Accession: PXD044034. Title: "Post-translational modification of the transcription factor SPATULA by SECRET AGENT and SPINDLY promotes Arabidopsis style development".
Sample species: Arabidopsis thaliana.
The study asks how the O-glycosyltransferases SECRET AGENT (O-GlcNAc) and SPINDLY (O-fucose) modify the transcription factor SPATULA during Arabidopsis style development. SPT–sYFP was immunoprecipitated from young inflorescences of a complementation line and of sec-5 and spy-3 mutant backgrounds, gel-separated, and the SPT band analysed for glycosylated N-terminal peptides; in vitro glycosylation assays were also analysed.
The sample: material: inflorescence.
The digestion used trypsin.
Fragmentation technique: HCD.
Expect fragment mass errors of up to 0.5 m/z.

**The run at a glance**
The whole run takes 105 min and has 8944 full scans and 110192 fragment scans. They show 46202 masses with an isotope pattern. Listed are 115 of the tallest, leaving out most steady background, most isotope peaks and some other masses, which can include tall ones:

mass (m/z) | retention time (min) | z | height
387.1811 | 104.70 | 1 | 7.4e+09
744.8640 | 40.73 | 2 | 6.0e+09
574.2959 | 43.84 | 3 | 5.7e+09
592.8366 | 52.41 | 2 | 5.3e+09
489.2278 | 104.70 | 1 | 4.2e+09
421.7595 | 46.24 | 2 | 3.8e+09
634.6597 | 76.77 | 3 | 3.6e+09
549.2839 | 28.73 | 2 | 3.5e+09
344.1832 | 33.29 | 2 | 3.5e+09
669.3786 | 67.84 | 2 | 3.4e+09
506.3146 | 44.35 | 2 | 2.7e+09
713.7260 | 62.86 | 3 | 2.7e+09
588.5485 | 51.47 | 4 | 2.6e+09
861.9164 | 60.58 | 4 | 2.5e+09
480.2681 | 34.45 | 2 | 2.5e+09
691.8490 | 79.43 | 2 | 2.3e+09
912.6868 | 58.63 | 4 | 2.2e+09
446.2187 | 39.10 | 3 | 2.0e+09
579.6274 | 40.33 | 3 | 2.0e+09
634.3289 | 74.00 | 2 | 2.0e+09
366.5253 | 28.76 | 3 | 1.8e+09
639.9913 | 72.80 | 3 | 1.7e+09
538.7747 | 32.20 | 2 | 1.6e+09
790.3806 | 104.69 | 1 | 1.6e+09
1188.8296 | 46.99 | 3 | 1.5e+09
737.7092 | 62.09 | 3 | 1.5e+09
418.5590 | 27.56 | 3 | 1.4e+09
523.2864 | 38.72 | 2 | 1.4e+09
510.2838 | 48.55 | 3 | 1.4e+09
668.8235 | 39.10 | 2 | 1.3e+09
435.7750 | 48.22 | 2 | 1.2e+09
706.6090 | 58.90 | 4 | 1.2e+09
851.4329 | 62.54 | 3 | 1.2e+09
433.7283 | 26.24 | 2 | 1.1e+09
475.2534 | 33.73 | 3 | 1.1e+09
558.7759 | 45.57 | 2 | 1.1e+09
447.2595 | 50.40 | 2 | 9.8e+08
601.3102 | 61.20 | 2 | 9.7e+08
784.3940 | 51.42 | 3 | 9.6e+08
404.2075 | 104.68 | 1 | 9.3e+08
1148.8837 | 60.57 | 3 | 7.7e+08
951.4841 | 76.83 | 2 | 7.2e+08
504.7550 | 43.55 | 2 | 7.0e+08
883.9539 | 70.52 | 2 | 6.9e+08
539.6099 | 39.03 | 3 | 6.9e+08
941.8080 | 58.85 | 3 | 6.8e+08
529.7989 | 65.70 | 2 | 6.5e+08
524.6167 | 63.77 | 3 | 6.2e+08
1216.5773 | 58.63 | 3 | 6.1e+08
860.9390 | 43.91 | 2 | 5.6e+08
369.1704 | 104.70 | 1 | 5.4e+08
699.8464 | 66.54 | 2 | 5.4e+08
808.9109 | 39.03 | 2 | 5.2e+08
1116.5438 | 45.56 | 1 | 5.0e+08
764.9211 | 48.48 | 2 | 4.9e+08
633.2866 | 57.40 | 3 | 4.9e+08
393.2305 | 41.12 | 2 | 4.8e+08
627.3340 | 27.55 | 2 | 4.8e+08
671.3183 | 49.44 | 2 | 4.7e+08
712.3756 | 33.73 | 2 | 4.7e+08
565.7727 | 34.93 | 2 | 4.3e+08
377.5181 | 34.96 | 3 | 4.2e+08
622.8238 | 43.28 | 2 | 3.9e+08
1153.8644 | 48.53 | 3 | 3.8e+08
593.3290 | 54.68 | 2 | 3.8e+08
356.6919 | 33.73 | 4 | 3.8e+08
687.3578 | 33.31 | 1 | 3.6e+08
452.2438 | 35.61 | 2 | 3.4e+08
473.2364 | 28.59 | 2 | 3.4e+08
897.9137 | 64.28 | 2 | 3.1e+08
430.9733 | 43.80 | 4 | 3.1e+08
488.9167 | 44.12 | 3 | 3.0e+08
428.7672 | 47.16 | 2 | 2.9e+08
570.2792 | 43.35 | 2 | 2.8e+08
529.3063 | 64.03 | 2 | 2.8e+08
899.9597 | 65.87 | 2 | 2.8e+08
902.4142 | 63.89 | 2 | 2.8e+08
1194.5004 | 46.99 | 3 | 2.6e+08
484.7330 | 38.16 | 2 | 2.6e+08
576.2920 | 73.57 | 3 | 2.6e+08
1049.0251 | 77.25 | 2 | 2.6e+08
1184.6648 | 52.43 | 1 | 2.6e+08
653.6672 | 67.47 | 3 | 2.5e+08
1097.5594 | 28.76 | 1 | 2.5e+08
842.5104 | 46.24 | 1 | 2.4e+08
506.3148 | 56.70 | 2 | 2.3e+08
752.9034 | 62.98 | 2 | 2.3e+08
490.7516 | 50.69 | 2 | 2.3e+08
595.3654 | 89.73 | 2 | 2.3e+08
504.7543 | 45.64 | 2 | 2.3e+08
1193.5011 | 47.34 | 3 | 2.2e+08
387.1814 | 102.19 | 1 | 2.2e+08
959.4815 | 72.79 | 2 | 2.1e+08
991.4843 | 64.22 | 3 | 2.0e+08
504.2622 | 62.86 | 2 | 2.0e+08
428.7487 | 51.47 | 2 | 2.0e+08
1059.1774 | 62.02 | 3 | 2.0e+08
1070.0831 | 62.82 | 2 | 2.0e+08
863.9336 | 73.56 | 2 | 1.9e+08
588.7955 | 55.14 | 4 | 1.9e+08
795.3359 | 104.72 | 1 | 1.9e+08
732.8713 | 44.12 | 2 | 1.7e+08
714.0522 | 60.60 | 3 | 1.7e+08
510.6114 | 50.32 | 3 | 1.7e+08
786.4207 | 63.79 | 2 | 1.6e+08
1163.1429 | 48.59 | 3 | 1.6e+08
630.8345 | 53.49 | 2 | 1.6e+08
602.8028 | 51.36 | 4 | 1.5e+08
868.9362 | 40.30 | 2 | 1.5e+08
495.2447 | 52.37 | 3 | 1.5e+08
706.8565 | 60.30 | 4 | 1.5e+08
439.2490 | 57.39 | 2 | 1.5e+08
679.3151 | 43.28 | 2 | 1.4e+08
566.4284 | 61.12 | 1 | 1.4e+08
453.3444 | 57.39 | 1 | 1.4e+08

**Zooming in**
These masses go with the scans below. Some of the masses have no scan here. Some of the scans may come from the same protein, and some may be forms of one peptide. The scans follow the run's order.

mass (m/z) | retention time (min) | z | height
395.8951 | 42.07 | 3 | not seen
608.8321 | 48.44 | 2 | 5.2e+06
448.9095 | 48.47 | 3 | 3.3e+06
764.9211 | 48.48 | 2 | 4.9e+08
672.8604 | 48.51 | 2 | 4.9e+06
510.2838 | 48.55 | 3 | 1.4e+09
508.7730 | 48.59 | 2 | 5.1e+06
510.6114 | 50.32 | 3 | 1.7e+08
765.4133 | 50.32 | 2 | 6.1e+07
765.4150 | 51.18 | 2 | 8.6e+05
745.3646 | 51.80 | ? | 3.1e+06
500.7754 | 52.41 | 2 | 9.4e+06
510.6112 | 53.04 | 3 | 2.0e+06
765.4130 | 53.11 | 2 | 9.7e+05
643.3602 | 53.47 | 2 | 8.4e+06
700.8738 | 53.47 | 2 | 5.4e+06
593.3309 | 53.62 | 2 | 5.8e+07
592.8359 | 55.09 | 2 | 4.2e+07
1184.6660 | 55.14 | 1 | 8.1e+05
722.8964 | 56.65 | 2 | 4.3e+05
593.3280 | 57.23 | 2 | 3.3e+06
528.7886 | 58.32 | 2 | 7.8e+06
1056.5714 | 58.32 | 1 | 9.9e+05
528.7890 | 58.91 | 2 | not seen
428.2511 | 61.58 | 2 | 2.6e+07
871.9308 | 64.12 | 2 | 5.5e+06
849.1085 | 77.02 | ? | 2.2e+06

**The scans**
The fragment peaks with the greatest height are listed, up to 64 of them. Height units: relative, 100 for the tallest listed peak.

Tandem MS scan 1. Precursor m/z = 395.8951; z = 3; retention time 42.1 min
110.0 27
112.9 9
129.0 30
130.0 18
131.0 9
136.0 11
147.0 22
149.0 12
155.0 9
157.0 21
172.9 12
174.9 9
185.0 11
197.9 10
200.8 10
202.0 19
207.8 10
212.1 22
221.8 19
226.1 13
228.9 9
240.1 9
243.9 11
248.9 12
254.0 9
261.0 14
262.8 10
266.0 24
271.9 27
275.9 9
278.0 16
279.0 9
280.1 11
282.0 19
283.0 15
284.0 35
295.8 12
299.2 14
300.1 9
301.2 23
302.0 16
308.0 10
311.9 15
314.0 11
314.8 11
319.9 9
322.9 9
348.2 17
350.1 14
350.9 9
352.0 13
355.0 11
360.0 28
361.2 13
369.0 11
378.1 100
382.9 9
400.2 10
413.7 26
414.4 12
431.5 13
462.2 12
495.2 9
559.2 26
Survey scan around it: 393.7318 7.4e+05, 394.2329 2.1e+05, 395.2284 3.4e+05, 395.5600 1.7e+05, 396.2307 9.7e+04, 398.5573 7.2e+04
Peak annotations: 147.0 y1 | 185.0 b2 | 261.0 y2 | 280.1 y5^2+ | 348.2 y3 | 400.2 b4 | 462.2 y4 | 559.2 y5
Possible sequences:
- ALQSLIPNSNK picked at isotope +1, 99%
Protein: Transcription factor SPATULA (SPT, Q9FUA4)

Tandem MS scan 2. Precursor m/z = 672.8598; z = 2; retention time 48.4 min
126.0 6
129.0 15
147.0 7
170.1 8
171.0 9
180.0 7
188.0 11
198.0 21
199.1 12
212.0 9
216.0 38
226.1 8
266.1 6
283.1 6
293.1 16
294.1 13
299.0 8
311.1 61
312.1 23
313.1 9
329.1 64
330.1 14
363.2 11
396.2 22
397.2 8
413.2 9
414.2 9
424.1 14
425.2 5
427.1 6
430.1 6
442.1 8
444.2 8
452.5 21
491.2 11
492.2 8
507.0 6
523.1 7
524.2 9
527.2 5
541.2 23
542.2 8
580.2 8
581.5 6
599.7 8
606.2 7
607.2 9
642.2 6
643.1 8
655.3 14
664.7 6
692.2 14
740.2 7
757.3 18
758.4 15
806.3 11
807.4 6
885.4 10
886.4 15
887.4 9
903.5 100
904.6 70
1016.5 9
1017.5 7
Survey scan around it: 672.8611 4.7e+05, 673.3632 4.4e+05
Peak annotations: 129.0 y1-H2O | 147.0 y1 | 188.0 a2 | 198.0 b2-H2O | 216.0 b2 | 311.1 b3-H2O | 329.1 b3 | 363.2 y3 | 414.2 a4 | 424.1 b4-H2O | 442.1 b4 | 452.5 y8^2+ | 491.2 y4 | 599.7 b11^2+ or y11-H2O^2+ | 692.2 y6 | 740.2 b7 | 806.3 y7 | 807.4 y7 isotope | 886.4 y8-NH3 | 887.4 y8-NH3 isotope | 903.5 y8 | 904.6 y8 isotope | 1016.5 y9
Possible sequences:
- QSLIPNSNKTDK, 99%
Protein: Transcription factor SPATULA (SPT, Q9FUA4)

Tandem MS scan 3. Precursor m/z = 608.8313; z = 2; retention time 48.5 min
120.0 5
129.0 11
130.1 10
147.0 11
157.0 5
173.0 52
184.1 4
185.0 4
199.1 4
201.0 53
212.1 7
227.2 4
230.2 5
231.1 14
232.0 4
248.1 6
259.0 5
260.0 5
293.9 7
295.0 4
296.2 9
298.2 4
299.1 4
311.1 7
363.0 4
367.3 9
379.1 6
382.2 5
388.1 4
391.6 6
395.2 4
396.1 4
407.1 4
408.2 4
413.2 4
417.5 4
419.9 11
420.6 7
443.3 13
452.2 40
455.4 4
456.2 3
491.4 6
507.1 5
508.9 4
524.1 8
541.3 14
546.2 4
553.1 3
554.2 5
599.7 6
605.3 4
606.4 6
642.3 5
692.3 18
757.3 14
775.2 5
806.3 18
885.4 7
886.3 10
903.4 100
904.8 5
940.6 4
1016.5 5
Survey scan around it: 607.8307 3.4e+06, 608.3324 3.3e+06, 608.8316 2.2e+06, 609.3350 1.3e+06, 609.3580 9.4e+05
Relative to scan 2, the neutral mass is about 128.06 Da lighter. Shared peaks include that scan's y1, y3, y6, y7, y8, y8^2+ and y9. Shifted by that mass: that scan's b3 to 201.0 (b2 here).
Peak annotations: 129.0 y1-H2O | 147.0 y1 | 173.0 a2 | 201.0 b2 | 296.2 b3-H2O | 363.0 y3 | 443.3 y8-H2O^2+ | 452.2 y8^2+ | 507.1 b5-H2O | 605.3 y5 | 692.3 y6 | 806.3 y7 | 885.4 y8-H2O | 886.3 y8-NH3 | 903.4 y8 | 1016.5 y9
Possible sequences:
- SLIPNSNKTDK, 98%
Protein: Transcription factor SPATULA (SPT, Q9FUA4)

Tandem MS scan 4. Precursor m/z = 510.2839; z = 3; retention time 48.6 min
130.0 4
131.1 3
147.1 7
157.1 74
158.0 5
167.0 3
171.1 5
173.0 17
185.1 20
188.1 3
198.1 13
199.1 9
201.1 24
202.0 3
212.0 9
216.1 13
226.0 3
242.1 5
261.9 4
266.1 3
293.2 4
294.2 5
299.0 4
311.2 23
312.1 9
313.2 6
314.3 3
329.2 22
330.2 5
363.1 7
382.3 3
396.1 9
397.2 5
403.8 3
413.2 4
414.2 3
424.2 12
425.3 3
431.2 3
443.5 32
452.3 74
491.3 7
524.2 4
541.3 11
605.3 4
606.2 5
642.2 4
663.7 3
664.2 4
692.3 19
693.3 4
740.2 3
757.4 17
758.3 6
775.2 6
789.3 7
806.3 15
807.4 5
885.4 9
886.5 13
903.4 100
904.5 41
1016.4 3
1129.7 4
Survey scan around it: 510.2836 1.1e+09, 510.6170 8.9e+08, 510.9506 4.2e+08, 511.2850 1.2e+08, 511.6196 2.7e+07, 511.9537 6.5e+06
Against scan 2, this peptide measures about 184.12 Da heavier. The two peak together, so the shorter may have broken off the longer in the ion source. Shared peaks include that scan's y1, y3, y4, y6, y7, y8 and y8^2+.
Peak annotations: 130.0 y1-NH3 | 147.1 y1 | 157.1 a2 | 167.0 b2-H2O | 185.1 b2 | 363.1 y3 | 403.8 y7^2+ | 452.3 y8^2+ | 491.3 y4 | 605.3 y5 | 692.3 y6 | 693.3 y6 isotope | 806.3 y7 | 807.4 y7 isotope | 885.4 y8-H2O | 903.4 y8 | 904.5 y8 isotope | 1129.7 y10
Possible sequences:
- ALQSLIPNSNKTDK, 99%
Protein: Transcription factor SPATULA (SPT, Q9FUA4)

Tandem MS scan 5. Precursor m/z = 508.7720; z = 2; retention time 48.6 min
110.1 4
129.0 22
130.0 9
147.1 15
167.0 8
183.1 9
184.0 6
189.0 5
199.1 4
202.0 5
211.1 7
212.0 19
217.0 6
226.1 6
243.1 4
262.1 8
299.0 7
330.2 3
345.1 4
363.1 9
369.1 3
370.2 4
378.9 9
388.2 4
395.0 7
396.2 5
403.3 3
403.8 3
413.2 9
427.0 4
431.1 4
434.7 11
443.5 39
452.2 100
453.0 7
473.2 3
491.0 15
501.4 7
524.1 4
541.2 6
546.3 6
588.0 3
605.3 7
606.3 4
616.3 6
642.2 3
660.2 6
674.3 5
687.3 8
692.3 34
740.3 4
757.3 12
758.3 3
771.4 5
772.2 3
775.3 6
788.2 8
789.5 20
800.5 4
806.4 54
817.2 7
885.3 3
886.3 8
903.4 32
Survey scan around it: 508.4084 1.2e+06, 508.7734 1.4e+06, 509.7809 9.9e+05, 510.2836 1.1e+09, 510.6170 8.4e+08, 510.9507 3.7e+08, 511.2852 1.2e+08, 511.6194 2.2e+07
Relative to scan 3, this peptide measures about 200.12 Da lighter. Recurring here: that scan's y1, y3, y5, y6, y7, y8 and y8^2+.
Peak annotations: 129.0 y1-H2O | 147.1 y1 | 183.1 a2 | 211.1 b2 | 262.1 y2 | 345.1 y3-H2O | 363.1 y3 | 443.5 y8-H2O^2+ | 452.2 y8^2+ | 473.2 y4-H2O | 605.3 y5 | 674.3 y6-H2O | 692.3 y6 | 806.4 y7 | 885.3 y8-H2O | 903.4 y8
Possible sequences:
- IPNSNKTDK, 99%
Protein: Transcription factor SPATULA (SPT, Q9FUA4) (or a close relative)

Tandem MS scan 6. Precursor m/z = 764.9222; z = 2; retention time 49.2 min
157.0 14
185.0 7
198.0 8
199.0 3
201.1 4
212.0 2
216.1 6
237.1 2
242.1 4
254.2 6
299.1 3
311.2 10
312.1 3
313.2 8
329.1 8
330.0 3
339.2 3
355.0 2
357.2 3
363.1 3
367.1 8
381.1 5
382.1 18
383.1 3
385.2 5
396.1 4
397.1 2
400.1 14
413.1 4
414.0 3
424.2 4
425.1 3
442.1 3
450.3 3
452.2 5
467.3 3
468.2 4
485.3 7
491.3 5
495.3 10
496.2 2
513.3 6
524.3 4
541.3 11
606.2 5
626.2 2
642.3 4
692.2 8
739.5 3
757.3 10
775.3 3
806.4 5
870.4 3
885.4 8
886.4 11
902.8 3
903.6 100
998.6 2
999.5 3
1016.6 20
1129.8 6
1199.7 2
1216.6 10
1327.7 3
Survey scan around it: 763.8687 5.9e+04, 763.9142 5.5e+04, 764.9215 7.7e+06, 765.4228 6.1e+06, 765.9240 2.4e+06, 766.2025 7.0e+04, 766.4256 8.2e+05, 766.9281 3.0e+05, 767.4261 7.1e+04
Same neutral mass as scan 4, at another charge. The peaks in common include scan 4's b2, y3, y4, y6, y7, y8, y8^2+ and y10.
Peak annotations: 157.0 a2 | 185.0 b2 | 313.2 b3 | 363.1 y3 | 382.1 b4-H2O | 400.1 b4 | 452.2 y8^2+ | 485.3 a5 | 491.3 y4 | 495.3 b5-H2O | 513.3 b5 | 692.2 y6 | 806.4 y7 | 885.4 y8-H2O | 886.4 y8-NH3 | 903.6 y8 | 998.6 y9-H2O | 999.5 y9-NH3 | 1016.6 y9 | 1129.8 y10 | 1199.7 y11-NH3 | 1216.6 y11 | 1327.7 y12-NH3
Possible sequences:
- ALQSLIPNSNKTDK, 99%
Protein: Transcription factor SPATULA (SPT, Q9FUA4)

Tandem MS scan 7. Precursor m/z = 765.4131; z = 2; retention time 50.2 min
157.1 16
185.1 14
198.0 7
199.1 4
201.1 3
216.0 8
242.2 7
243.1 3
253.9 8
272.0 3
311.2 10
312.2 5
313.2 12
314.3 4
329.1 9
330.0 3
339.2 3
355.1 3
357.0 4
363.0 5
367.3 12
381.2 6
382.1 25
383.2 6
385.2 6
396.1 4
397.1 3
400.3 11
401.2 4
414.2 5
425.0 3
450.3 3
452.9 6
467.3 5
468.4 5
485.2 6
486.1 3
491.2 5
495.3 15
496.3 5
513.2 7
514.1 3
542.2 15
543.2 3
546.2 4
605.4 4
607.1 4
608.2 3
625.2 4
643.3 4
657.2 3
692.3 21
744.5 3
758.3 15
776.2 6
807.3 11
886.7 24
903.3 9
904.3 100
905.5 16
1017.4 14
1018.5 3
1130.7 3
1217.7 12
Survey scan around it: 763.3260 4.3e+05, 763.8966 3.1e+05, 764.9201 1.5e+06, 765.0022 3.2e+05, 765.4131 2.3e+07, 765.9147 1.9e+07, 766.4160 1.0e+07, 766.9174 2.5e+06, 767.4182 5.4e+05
Compared with scan 4, the neutral mass is about 0.98 Da heavier. Shared peaks include that scan's b2, y3, y4, y5 and y6.
Peak annotations: 157.1 a2 | 185.1 b2 | 313.2 b3 | 363.0 y3 | 382.1 b4-H2O | 400.3 b4 | 452.9 y8^2+ | 485.2 a5 | 491.2 y4 | 495.3 b5-H2O | 513.2 b5 | 605.4 y5 | 692.3 y6 | 807.3 y7 | 904.3 y8 | 905.5 y8 isotope | 1017.4 y9 | 1018.5 y9 isotope | 1130.7 y10 | 1217.7 y11
Possible sequences:
- ALQSLIPN[Deamidated]SNKTDK, 95%
Protein: Transcription factor SPATULA (SPT, Q9FUA4)

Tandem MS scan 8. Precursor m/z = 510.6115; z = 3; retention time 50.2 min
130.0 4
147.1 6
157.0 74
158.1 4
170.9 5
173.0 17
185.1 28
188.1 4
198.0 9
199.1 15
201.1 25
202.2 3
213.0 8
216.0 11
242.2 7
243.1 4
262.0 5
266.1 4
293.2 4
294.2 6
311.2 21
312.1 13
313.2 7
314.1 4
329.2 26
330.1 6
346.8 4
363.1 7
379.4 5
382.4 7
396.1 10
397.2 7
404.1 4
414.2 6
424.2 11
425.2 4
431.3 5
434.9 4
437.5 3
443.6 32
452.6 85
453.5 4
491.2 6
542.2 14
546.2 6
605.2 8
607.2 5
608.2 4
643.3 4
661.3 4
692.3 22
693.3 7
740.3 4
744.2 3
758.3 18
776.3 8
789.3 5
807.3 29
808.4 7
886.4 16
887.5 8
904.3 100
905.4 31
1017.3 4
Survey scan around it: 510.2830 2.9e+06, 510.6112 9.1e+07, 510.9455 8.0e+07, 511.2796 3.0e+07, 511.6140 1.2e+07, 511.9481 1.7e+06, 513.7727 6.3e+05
The same neutral mass as scan 7, in a different charge state and at about the same time. Recurring here: scan 7's b2, y3, y4, y5, y7, y8 and y8^2+.
Peak annotations: 147.1 y1 | 157.0 a2 | 185.1 b2 | 262.0 y2 | 363.1 y3 | 404.1 y7^2+ | 452.6 y8^2+ | 491.2 y4 | 605.2 y5 | 692.3 y6 or b13^2+ | 789.3 y7-H2O | 807.3 y7 | 808.4 y7 isotope | 904.3 y8 | 905.4 y8 isotope
Possible sequences:
- ALQSLIPN[Deamidated]SNKTDK, 90%
- ALQSLIPNSN[Deamidated]KTDK, 5%
Too few site-determining ions to place the modification firmly.
Protein: Transcription factor SPATULA (SPT, Q9FUA4)

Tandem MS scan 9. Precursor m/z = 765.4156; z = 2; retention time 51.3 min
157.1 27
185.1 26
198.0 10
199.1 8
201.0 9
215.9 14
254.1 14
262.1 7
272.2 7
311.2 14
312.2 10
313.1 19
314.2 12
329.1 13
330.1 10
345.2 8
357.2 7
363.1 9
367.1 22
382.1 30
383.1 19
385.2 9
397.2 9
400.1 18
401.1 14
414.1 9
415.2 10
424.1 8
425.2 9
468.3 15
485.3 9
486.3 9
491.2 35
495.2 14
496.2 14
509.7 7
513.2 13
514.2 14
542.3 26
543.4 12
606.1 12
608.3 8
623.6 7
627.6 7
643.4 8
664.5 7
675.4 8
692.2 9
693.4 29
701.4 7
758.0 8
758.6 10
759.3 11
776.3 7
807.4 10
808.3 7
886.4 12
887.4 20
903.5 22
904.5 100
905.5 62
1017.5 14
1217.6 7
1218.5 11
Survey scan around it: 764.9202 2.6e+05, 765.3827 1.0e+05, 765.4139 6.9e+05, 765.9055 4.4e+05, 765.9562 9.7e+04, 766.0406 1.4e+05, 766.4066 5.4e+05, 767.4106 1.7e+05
The same neutral mass as scan 8, in a different charge state. A modification may sit on another residue here, which would move the fragments between the two sites. Recurring here: scan 8's b2, y2, y3, y4, y7 and y8.
Peak annotations: 157.1 a2 | 185.1 b2 | 262.1 y2 | 313.1 b3 | 345.2 y3-H2O | 363.1 y3 | 382.1 b4-H2O | 400.1 b4 | 485.3 a5 | 491.2 y4 | 495.2 b5-H2O | 496.2 b5-NH3 | 509.7 y9^2+ | 513.2 b5 | 606.1 y5 | 608.3 b6-H2O | 664.5 y12-H2O^2+ | 675.4 y6-H2O | 693.4 y6 | 807.4 y7 | 886.4 y8-H2O | 887.4 y8-NH3 | 904.5 y8 | 905.5 y8 isotope | 1017.5 y9 | 1217.6 y11
Possible sequences:
- ALQSLIPNSN[Deamidated]KTDK, 95%
Protein: Transcription factor SPATULA (SPT, Q9FUA4)

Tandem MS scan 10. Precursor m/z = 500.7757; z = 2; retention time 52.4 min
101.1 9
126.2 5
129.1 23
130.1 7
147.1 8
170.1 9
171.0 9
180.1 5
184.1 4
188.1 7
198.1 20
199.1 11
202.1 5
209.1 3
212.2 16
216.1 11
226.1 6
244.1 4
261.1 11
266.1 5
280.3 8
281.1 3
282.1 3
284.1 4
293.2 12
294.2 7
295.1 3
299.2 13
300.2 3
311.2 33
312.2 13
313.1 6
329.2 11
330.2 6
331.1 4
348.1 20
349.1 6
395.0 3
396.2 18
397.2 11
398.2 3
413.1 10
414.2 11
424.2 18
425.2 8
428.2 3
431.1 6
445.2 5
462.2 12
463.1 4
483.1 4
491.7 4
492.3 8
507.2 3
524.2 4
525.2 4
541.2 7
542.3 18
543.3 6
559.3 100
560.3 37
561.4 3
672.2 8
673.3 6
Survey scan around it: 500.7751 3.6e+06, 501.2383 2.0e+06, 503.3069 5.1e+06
Relative to scan 2, this peptide measures about 344.17 Da lighter. Recurring here: that scan's b2, b3 and y1. Moved by the same mass: scan 2's y6 to 348.1 (y3 here), y7 to 462.2 (y4 here), y8 to 559.3 (y5 here), y9 to 672.2 (y6 here).
Peak annotations: 101.1 a1 | 129.1 y1-H2O | 147.1 y1 | 188.1 a2 | 198.1 b2-H2O | 216.1 b2 | 244.1 y2-NH3 | 261.1 y2 | 311.2 b3-H2O | 329.2 b3 | 348.1 y3 | 424.2 b4-H2O | 445.2 y4-NH3 | 462.2 y4 | 463.1 y4 isotope | 541.2 y5-H2O | 542.3 y5-NH3 | 543.3 y5-NH3 isotope | 559.3 y5 | 560.3 y5 isotope | 672.2 y6
Possible sequences:
- QSLIPNSNK, 99%
Protein: Transcription factor SPATULA (SPT, Q9FUA4)

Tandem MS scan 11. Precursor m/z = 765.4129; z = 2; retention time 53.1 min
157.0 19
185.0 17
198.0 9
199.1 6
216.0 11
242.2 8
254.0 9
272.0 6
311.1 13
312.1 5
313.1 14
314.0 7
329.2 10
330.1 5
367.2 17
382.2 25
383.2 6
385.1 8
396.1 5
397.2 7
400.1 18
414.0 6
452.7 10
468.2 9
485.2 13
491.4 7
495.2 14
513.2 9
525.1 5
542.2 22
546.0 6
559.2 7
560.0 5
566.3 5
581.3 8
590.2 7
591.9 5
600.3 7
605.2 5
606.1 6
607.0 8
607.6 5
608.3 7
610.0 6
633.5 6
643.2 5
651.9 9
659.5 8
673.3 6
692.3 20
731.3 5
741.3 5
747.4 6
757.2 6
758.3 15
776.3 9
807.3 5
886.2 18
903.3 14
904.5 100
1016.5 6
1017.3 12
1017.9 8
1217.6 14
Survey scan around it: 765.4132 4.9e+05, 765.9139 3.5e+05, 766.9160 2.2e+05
The same precursor as scan 7, but 3 min later. Shared peaks include scan 7's b5, y5, y6, y7, y8, y8^2+, y9 and y11.
Peak annotations: 157.0 a2 | 185.0 b2 | 313.1 b3 | 382.2 b4-H2O | 400.1 b4 | 452.7 y8^2+ | 485.2 a5 | 495.2 b5-H2O | 513.2 b5 | 605.2 y5 | 608.3 b6-H2O | 673.3 y12^2+ | 692.3 y6 | 807.3 y7 | 904.5 y8 | 1017.3 y9 | 1217.6 y11
Possible sequences:
- ALQSLIPN[Deamidated]SNKTDK, 90%
- ALQSLIPNSN[Deamidated]KTDK, 10%
Too few site-determining ions to place the modification firmly.
Protein: Transcription factor SPATULA (SPT, Q9FUA4)

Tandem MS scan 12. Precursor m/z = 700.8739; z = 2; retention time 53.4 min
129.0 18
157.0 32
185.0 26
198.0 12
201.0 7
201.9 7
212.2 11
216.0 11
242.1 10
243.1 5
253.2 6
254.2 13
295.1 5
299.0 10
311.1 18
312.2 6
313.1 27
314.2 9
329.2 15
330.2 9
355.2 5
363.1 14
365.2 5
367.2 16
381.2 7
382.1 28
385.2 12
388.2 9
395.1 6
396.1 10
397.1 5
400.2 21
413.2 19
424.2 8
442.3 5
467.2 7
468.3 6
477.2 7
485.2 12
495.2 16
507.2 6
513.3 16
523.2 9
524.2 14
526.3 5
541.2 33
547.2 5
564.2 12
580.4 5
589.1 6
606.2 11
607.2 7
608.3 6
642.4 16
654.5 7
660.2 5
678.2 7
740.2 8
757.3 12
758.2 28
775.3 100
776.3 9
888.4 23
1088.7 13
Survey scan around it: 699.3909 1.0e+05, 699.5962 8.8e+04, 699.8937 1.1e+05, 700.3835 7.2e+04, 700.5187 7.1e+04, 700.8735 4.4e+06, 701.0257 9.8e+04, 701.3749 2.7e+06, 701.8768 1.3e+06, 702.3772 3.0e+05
Compared with scan 6, the neutral mass is about 128.10 Da lighter. The peaks in common include scan 6's b2, b3, b4 and b5. Moved by the same mass, divided by the ion's charge: that scan's y4 to 363.1 (y3 here), y6 to 564.2 (y5 here), y7 to 678.2 (y6 here), y8 to 775.3 (y7 here), y8^2+ to 388.2 (y7^2+ here).
Peak annotations: 157.0 a2 | 185.0 b2 | 295.1 b3-H2O | 313.1 b3 | 363.1 y3 | 382.1 b4-H2O | 388.2 y7^2+ | 400.2 b4 | 477.2 y4 | 485.2 a5 | 495.2 b5-H2O | 513.3 b5 | 547.2 y5-NH3 | 564.2 y5 | 660.2 y6-H2O | 678.2 y6 | 757.3 y7-H2O | 758.2 y7-NH3 | 775.3 y7 | 776.3 y7 isotope | 888.4 y8
Possible sequences:
- ALQSLIPNSNKTD, 99%
Protein: Transcription factor SPATULA (SPT, Q9FUA4)

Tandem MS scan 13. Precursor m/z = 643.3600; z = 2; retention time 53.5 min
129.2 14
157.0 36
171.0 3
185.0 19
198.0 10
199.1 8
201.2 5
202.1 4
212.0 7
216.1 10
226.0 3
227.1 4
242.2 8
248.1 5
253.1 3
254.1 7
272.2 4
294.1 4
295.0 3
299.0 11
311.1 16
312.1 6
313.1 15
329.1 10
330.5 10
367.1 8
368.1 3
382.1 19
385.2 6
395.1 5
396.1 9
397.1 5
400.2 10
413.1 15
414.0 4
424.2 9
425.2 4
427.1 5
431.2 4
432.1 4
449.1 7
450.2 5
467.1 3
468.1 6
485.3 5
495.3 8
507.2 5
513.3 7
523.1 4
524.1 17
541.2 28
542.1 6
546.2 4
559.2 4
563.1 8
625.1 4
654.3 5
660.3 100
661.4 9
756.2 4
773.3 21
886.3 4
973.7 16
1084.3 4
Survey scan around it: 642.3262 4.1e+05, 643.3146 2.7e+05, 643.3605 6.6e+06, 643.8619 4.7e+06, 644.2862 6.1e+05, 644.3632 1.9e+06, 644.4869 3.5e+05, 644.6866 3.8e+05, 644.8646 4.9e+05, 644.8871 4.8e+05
Relative to scan 12, the neutral mass is about 115.03 Da lighter. The two peak together, so the shorter may have broken off the longer in the ion source. The peaks in common include that scan's b2, b3, b4 and b5. Shifted by that mass, divided by the ion's charge: scan 12's y3 to 248.1 (y2 here), y5 to 449.1 (y4 here), y6 to 563.1 (y5 here), y7 to 660.3 (y6 here), y7^2+ to 330.5 (y6^2+ here).
Peak annotations: 157.0 a2 | 185.0 b2 | 248.1 y2 | 313.1 b3 | 330.5 y6^2+ | 382.1 b4-H2O | 400.2 b4 | 431.2 y4-H2O | 432.1 y4-NH3 | 449.1 y4 | 485.3 a5 | 495.3 b5-H2O | 513.3 b5 | 546.2 y5-NH3 | 563.1 y5 | 660.3 y6 | 661.4 y6 isotope | 773.3 y7 | 973.7 y9
Possible sequences:
- ALQSLIPNSNKT, 99%
Protein: Transcription factor SPATULA (SPT, Q9FUA4)

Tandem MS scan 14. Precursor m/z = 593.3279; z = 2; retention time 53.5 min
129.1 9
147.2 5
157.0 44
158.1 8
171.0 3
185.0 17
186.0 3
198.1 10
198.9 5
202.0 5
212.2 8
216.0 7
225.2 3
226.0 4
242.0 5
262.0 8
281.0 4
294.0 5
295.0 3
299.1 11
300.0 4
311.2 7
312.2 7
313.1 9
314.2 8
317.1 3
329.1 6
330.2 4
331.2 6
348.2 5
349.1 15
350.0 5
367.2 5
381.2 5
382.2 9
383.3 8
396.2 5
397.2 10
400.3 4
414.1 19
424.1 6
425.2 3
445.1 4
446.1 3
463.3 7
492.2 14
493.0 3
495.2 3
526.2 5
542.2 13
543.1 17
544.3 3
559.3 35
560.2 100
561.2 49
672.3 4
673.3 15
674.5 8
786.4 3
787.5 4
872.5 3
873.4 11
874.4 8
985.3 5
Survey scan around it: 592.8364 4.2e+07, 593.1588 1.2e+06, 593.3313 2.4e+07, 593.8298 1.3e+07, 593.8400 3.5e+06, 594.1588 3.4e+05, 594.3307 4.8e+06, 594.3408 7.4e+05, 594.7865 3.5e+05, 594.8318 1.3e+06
Relative to scan 11, this peptide measures about 344.17 Da lighter. Shared peaks include that scan's b2, b3 and b4. Moved by the same mass: that scan's y7 to 463.3 (y4 here), y8 to 560.2 (y5 here), y9 to 673.3 (y6 here), y11 to 873.4 (y8 here).
Peak annotations: 129.1 y1-H2O | 147.2 y1 | 157.0 a2 | 185.0 b2 | 262.0 y2 | 313.1 b3 | 331.2 y3-H2O | 349.1 y3 | 350.0 y3 isotope | 382.2 b4-H2O | 400.3 b4 | 445.1 y4-H2O | 463.3 y4 | 492.2 y9-H2O^2+ | 495.2 b5-H2O | 542.2 y5-H2O | 543.1 y5-NH3 | 544.3 y5-NH3 isotope | 560.2 y5 | 561.2 y5 isotope | 673.3 y6 | 674.5 y6 isotope | 786.4 y7 | 873.4 y8 | 874.4 y8 isotope
Possible sequences:
- ALQSLIPNSN[Deamidated]K, 80%
- ALQSLIPN[Deamidated]SNK, 20%
Too few site-determining ions to place the modification firmly.
Protein: Transcription factor SPATULA (SPT, Q9FUA4)

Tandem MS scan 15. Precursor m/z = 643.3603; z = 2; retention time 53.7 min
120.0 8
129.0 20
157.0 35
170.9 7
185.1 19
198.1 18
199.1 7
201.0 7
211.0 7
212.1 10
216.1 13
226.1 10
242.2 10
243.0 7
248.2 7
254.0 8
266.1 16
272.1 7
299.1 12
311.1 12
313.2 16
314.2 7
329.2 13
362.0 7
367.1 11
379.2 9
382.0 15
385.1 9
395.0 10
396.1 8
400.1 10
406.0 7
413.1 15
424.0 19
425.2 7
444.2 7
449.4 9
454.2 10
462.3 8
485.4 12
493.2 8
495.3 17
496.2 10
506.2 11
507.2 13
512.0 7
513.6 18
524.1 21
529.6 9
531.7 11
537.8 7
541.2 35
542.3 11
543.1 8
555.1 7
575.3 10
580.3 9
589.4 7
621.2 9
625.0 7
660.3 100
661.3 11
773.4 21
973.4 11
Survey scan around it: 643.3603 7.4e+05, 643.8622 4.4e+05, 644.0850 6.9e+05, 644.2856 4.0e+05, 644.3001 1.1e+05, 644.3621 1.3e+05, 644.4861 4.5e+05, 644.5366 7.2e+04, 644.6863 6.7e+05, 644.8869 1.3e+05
The same precursor as scan 13 and at about the same time. Shared peaks include scan 13's b2, b3, b4, y2, y6, y7 and y9.
Peak annotations: 120.0 y1 | 157.0 a2 | 185.1 b2 | 248.2 y2 | 313.2 b3 | 362.0 y3 | 400.1 b4 | 495.3 b5-H2O | 660.3 y6 | 661.3 y6 isotope | 773.4 y7 | 973.4 y9
Possible sequences:
- ALQSLIPNSNKT, 99%
Protein: Transcription factor SPATULA (SPT, Q9FUA4)

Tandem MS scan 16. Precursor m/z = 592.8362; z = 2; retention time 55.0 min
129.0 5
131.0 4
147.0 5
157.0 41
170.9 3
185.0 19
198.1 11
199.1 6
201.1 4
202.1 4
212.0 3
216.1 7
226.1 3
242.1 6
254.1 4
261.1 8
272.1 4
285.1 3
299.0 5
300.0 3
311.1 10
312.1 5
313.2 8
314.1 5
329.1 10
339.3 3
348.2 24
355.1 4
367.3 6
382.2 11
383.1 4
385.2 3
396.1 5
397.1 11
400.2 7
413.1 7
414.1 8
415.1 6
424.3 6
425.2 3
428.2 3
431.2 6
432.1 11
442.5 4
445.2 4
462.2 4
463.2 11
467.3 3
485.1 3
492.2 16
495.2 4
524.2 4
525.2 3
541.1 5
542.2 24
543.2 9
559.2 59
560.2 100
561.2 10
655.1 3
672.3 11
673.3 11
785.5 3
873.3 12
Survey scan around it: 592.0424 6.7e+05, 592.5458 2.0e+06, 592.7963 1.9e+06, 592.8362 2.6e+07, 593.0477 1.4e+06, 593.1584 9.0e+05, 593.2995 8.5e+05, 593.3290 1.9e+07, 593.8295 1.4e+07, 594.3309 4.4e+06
Compared with scan 13, the neutral mass is about 101.05 Da lighter. The peaks in common include scan 13's b2, b3 and b4. Moved by the same mass: scan 13's y2 to 147.0 (y1 here), y4 to 348.2 (y3 here), y5 to 462.2 (y4 here), y6 to 559.2 (y5 here), y7 to 672.3 (y6 here).
Peak annotations: 129.0 y1-H2O | 147.0 y1 | 157.0 a2 | 185.0 b2 | 261.1 y2 | 285.1 a3 | 313.2 b3 | 348.2 y3 | 382.2 b4-H2O | 400.2 b4 | 445.2 y4-NH3 | 462.2 y4 | 495.2 b5-H2O | 542.2 y5-NH3 | 543.2 y5-NH3 isotope | 559.2 y5 | 672.3 y6 | 785.5 y7
Possible sequences:
- ALQSLIPNSNK, 99%
Protein: Transcription factor SPATULA (SPT, Q9FUA4)

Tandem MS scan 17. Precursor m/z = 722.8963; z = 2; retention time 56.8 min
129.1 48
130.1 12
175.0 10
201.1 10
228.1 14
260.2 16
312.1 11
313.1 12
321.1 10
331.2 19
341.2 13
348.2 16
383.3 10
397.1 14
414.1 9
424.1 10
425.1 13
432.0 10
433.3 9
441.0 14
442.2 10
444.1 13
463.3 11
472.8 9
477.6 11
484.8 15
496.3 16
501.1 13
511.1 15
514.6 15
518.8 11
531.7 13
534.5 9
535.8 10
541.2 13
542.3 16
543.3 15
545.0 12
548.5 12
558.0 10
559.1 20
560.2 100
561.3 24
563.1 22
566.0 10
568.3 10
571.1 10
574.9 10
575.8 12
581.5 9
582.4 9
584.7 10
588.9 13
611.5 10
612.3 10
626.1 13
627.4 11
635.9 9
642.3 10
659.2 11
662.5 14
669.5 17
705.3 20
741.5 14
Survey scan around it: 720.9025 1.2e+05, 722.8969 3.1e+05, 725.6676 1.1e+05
Peak annotations: 129.1 y1-H2O | 260.2 b2 | 313.1 b3-H2O | 331.2 b3 | 348.2 y3 | 444.1 b4 | 463.3 y4 | 560.2 y5 | 561.3 y5 isotope | 642.3 b6-NH3
Possible sequences:
- MKALQSLIPN[Deamidated]SNK, 75%
- MKALQSLIPNSN[Deamidated]K, 20%
Too few site-determining ions to place the modification firmly.
Protein: Transcription factor SPATULA (SPT, Q9FUA4)

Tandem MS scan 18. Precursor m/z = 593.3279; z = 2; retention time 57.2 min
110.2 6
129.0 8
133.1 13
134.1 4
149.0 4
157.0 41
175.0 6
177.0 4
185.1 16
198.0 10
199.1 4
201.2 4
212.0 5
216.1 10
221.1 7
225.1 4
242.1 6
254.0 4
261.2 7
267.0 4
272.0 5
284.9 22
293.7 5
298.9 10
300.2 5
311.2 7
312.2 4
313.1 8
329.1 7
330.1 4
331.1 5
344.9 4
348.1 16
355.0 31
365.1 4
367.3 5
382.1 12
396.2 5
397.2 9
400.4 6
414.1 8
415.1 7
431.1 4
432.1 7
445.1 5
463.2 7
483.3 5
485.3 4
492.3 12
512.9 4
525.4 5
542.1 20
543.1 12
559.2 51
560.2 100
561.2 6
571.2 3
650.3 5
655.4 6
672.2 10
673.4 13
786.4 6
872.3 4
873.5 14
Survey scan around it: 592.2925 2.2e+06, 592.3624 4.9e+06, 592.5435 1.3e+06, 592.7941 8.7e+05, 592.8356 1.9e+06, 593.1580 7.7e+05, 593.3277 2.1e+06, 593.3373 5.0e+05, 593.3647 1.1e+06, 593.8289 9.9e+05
Relative to scan 16, the neutral mass is about 0.98 Da heavier. Shared peaks include scan 16's b2, b3, y2 and y3.
Peak annotations: 129.0 y1-H2O | 157.0 a2 | 185.1 b2 | 261.2 y2 | 313.1 b3 | 331.1 y3-NH3 | 348.1 y3 | 382.1 b4-H2O | 445.1 y4-H2O | 463.2 y4 | 485.3 a5 | 492.3 y9-H2O^2+ | 560.2 y5 | 561.2 y5 isotope | 655.4 y6-H2O | 673.4 y6 | 786.4 y7 | 873.5 y8
Possible sequences:
- ALQSLIPN[Deamidated]SNK, 98%
Protein: Transcription factor SPATULA (SPT, Q9FUA4)

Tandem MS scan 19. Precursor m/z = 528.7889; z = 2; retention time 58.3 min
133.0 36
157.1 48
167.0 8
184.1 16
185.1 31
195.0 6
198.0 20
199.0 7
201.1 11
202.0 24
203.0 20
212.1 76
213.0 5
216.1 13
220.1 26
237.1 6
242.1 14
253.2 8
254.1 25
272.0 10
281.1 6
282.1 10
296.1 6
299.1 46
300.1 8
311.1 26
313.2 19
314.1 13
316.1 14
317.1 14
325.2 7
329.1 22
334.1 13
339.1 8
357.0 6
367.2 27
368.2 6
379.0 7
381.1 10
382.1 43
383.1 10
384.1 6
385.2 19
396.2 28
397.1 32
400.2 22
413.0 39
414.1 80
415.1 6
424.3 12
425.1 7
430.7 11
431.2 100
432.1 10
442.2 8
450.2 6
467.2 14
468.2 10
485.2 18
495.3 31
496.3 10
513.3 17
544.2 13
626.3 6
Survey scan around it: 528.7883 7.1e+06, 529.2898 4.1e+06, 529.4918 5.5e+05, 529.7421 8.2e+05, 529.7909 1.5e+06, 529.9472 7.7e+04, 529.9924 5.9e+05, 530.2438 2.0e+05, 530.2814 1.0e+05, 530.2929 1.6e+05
Relative to scan 16, this peptide measures about 128.09 Da lighter. Shared peaks include scan 16's b2, b3 and b4. Shifted by that mass: scan 16's y2 to 133.0 (y1 here), y3 to 220.1 (y2 here), y4 to 334.1 (y3 here), y5 to 431.2 (y4 here), y6 to 544.2 (y5 here).
Peak annotations: 133.0 y1 | 157.1 a2 | 167.0 b2-H2O | 185.1 b2 | 202.0 y2-H2O | 220.1 y2 | 296.1 b3-NH3 | 313.2 b3 | 316.1 y3-H2O | 334.1 y3 | 382.1 b4-H2O | 383.1 b4-H2O isotope | 400.2 b4 | 431.2 y4 | 432.1 y4 isotope | 495.3 b5-H2O | 496.3 b5-H2O isotope | 513.3 b5 | 544.2 y5 | 626.3 b6
Possible sequences:
- ALQSLIPNSN, 99%
Protein: Transcription factor SPATULA (SPT, Q9FUA4)

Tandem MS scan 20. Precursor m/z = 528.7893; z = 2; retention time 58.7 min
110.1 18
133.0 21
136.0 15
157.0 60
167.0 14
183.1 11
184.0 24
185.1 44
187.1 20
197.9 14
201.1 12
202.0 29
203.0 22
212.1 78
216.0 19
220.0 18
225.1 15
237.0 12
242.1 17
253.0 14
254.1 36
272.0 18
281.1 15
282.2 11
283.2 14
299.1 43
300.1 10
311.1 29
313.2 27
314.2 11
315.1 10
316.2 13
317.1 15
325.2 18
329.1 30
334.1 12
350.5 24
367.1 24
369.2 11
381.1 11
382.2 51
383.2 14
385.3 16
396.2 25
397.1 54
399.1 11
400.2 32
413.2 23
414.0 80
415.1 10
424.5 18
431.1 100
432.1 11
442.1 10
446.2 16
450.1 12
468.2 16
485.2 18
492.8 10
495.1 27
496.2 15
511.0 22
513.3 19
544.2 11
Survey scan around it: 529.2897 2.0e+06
The same precursor as scan 19 and at about the same time. The peaks in common include scan 19's b3, b4, b5, y1, y2, y3, y4 and y5.
Peak annotations: 133.0 y1 | 157.0 a2 | 185.1 b2 | 202.0 y2-H2O | 220.0 y2 | 313.2 b3 | 317.1 y3-NH3 | 334.1 y3 | 382.2 b4-H2O | 400.2 b4 | 413.2 y4-H2O | 431.1 y4 | 432.1 y4 isotope | 513.3 b5 | 544.2 y5
Possible sequences:
- ALQSLIPNSN, 99%
Protein: Transcription factor SPATULA (SPT, Q9FUA4)

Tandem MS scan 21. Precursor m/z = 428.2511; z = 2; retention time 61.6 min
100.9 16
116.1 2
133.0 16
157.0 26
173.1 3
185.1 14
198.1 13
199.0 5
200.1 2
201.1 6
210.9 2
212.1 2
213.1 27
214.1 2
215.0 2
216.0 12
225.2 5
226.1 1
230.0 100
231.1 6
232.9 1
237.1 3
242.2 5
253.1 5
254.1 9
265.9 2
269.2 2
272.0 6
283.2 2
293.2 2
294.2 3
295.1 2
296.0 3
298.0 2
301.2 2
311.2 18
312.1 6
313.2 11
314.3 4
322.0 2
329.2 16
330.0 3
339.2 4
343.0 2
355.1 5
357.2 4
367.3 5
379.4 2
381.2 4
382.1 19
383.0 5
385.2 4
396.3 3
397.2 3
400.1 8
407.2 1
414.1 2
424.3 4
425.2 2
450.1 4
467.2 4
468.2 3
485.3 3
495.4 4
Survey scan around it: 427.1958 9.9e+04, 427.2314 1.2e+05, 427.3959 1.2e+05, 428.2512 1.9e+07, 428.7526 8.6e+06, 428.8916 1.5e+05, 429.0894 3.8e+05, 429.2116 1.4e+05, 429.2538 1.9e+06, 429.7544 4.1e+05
Against scan 19, the neutral mass is about 201.08 Da lighter. Recurring here: that scan's b2, b3, b4 and y1. Moved by the same mass: scan 19's y4 to 230.0 (y2 here).
Peak annotations: 133.0 y1 | 157.0 a2 | 185.1 b2 | 213.1 y2-NH3 | 230.0 y2 | 296.0 b3-NH3 | 313.2 b3 | 382.1 b4-H2O | 383.0 b4-H2O isotope | 400.1 b4
Possible sequences:
- ALQSLIPN, 99%
Protein: Transcription factor SPATULA (SPT, Q9FUA4)

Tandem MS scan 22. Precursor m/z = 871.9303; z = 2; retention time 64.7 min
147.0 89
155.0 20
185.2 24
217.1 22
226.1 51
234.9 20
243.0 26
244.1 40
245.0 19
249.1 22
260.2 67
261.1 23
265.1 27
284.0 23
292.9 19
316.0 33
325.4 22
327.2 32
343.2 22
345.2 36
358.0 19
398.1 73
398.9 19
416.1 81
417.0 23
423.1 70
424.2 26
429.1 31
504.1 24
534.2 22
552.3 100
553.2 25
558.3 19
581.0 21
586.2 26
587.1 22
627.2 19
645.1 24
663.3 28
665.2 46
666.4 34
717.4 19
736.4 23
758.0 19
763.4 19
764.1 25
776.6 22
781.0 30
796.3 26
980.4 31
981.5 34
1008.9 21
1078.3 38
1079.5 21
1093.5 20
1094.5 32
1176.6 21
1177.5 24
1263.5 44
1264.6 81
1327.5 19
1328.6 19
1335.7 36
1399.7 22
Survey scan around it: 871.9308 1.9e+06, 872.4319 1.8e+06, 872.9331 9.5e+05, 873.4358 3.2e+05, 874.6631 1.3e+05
Peak annotations: 147.0 y1 | 217.1 b2 | 243.0 y2-NH3 | 260.2 y2 | 327.2 b3-H2O | 345.2 b3 | 398.1 b4-H2O | 416.1 b4 | 417.0 b4 isotope | 423.1 y3 | 424.2 y3 isotope | 504.1 b9^2+ | 534.2 y4-H2O | 552.3 y4 | 553.2 y4 isotope | 665.2 y5 | 736.4 y6 | 763.4 b7 | 764.1 y13^2+ | 980.4 y8 | 1078.3 b10 | 1079.5 b10 isotope | 1093.5 y9 | 1327.5 y11 | 1328.6 y11 isotope
Possible sequences:
- TDKASM[Oxidation]LDEAIEYLK, 99%
Protein: Transcription factor SPATULA (SPT, Q9FUA4) (or a close relative)

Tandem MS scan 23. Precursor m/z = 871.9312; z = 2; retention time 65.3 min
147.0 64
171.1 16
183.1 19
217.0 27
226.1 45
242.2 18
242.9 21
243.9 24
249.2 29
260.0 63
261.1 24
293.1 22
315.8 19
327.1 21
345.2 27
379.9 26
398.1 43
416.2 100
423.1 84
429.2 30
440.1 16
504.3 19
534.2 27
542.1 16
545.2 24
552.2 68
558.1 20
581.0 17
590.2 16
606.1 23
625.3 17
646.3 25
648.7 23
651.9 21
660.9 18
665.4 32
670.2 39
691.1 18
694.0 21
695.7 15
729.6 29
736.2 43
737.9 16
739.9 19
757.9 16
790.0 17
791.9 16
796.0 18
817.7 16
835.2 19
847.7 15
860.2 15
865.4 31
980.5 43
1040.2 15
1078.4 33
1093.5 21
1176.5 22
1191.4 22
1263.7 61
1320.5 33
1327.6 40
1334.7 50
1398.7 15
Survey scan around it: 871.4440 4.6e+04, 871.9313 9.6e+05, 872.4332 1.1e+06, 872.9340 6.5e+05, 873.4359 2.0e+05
The same precursor as scan 22. Shared peaks include that scan's y2, y3, y4, y5, y6, y8, y9 and y11.
Peak annotations: 147.0 y1 | 217.0 b2 | 242.2 y2-H2O | 260.0 y2 | 327.1 b3-H2O | 345.2 b3 | 398.1 b4-H2O | 416.2 b4 | 423.1 y3 | 504.3 b9^2+ | 534.2 y4-H2O | 552.2 y4 | 660.9 b12^2+ | 665.4 y5 | 736.2 y6 | 860.2 b8-H2O | 865.4 y7 | 980.5 y8 | 1078.4 b10 | 1093.5 y9 | 1191.4 b11 | 1320.5 b12 | 1327.6 y11 | 1398.7 y12
Possible sequences:
- TDKASM[Oxidation]LDEAIEYLK, 99%
Protein: Transcription factor SPATULA (SPT, Q9FUA4) (or a close relative)

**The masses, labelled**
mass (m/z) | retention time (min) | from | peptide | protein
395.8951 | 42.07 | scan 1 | ALQSLIPNSNK picked at isotope +1 | SPT
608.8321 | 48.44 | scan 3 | SLIPNSNKTDK | SPT
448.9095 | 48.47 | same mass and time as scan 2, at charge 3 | QSLIPNSNKTDK | SPT
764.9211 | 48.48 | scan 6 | ALQSLIPNSNKTDK | SPT
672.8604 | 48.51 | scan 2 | QSLIPNSNKTDK | SPT
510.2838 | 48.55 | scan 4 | ALQSLIPNSNKTDK | SPT
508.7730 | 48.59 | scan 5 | IPNSNKTDK | SPT (or a close relative)
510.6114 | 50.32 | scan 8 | ALQSLIPN[Deamidated]SNKTDK (site uncertain) | SPT
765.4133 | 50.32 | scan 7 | ALQSLIPN[Deamidated]SNKTDK | SPT
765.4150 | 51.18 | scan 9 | ALQSLIPNSN[Deamidated]KTDK | SPT
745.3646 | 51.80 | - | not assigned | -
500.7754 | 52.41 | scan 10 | QSLIPNSNK | SPT
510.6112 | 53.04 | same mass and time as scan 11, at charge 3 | ALQSLIPN[Deamidated]SNKTDK (site uncertain) | SPT
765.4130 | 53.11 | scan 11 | ALQSLIPN[Deamidated]SNKTDK (site uncertain) | SPT
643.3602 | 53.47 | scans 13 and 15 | ALQSLIPNSNKT | SPT
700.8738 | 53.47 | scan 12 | ALQSLIPNSNKTD | SPT
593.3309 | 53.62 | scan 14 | ALQSLIPNSN[Deamidated]K (site uncertain) | SPT
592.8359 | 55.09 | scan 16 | ALQSLIPNSNK | SPT
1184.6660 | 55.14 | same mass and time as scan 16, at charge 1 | ALQSLIPNSNK | SPT
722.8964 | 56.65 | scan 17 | MKALQSLIPN[Deamidated]SNK (site uncertain) | SPT
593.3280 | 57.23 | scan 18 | ALQSLIPN[Deamidated]SNK | SPT
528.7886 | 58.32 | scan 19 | ALQSLIPNSN | SPT
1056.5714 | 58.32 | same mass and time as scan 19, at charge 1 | ALQSLIPNSN | SPT
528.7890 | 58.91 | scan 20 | ALQSLIPNSN | SPT
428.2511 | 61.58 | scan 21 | ALQSLIPN | SPT
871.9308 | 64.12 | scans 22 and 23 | TDKASM[Oxidation]LDEAIEYLK | SPT (or a close relative)
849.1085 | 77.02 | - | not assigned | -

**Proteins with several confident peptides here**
- Scans 1, 2, 3, 4, 5, 6, 7, 8, 9, 10, 11, 12, 13, 14, 15, 16, 17, 18, 19, 20, 21, 22 and 23: 12 peptides of Transcription factor SPATULA (SPT, Q9FUA4). These scans cover residues 217-244 of its 373 residues. 2 of the peptides could also come from a close relative.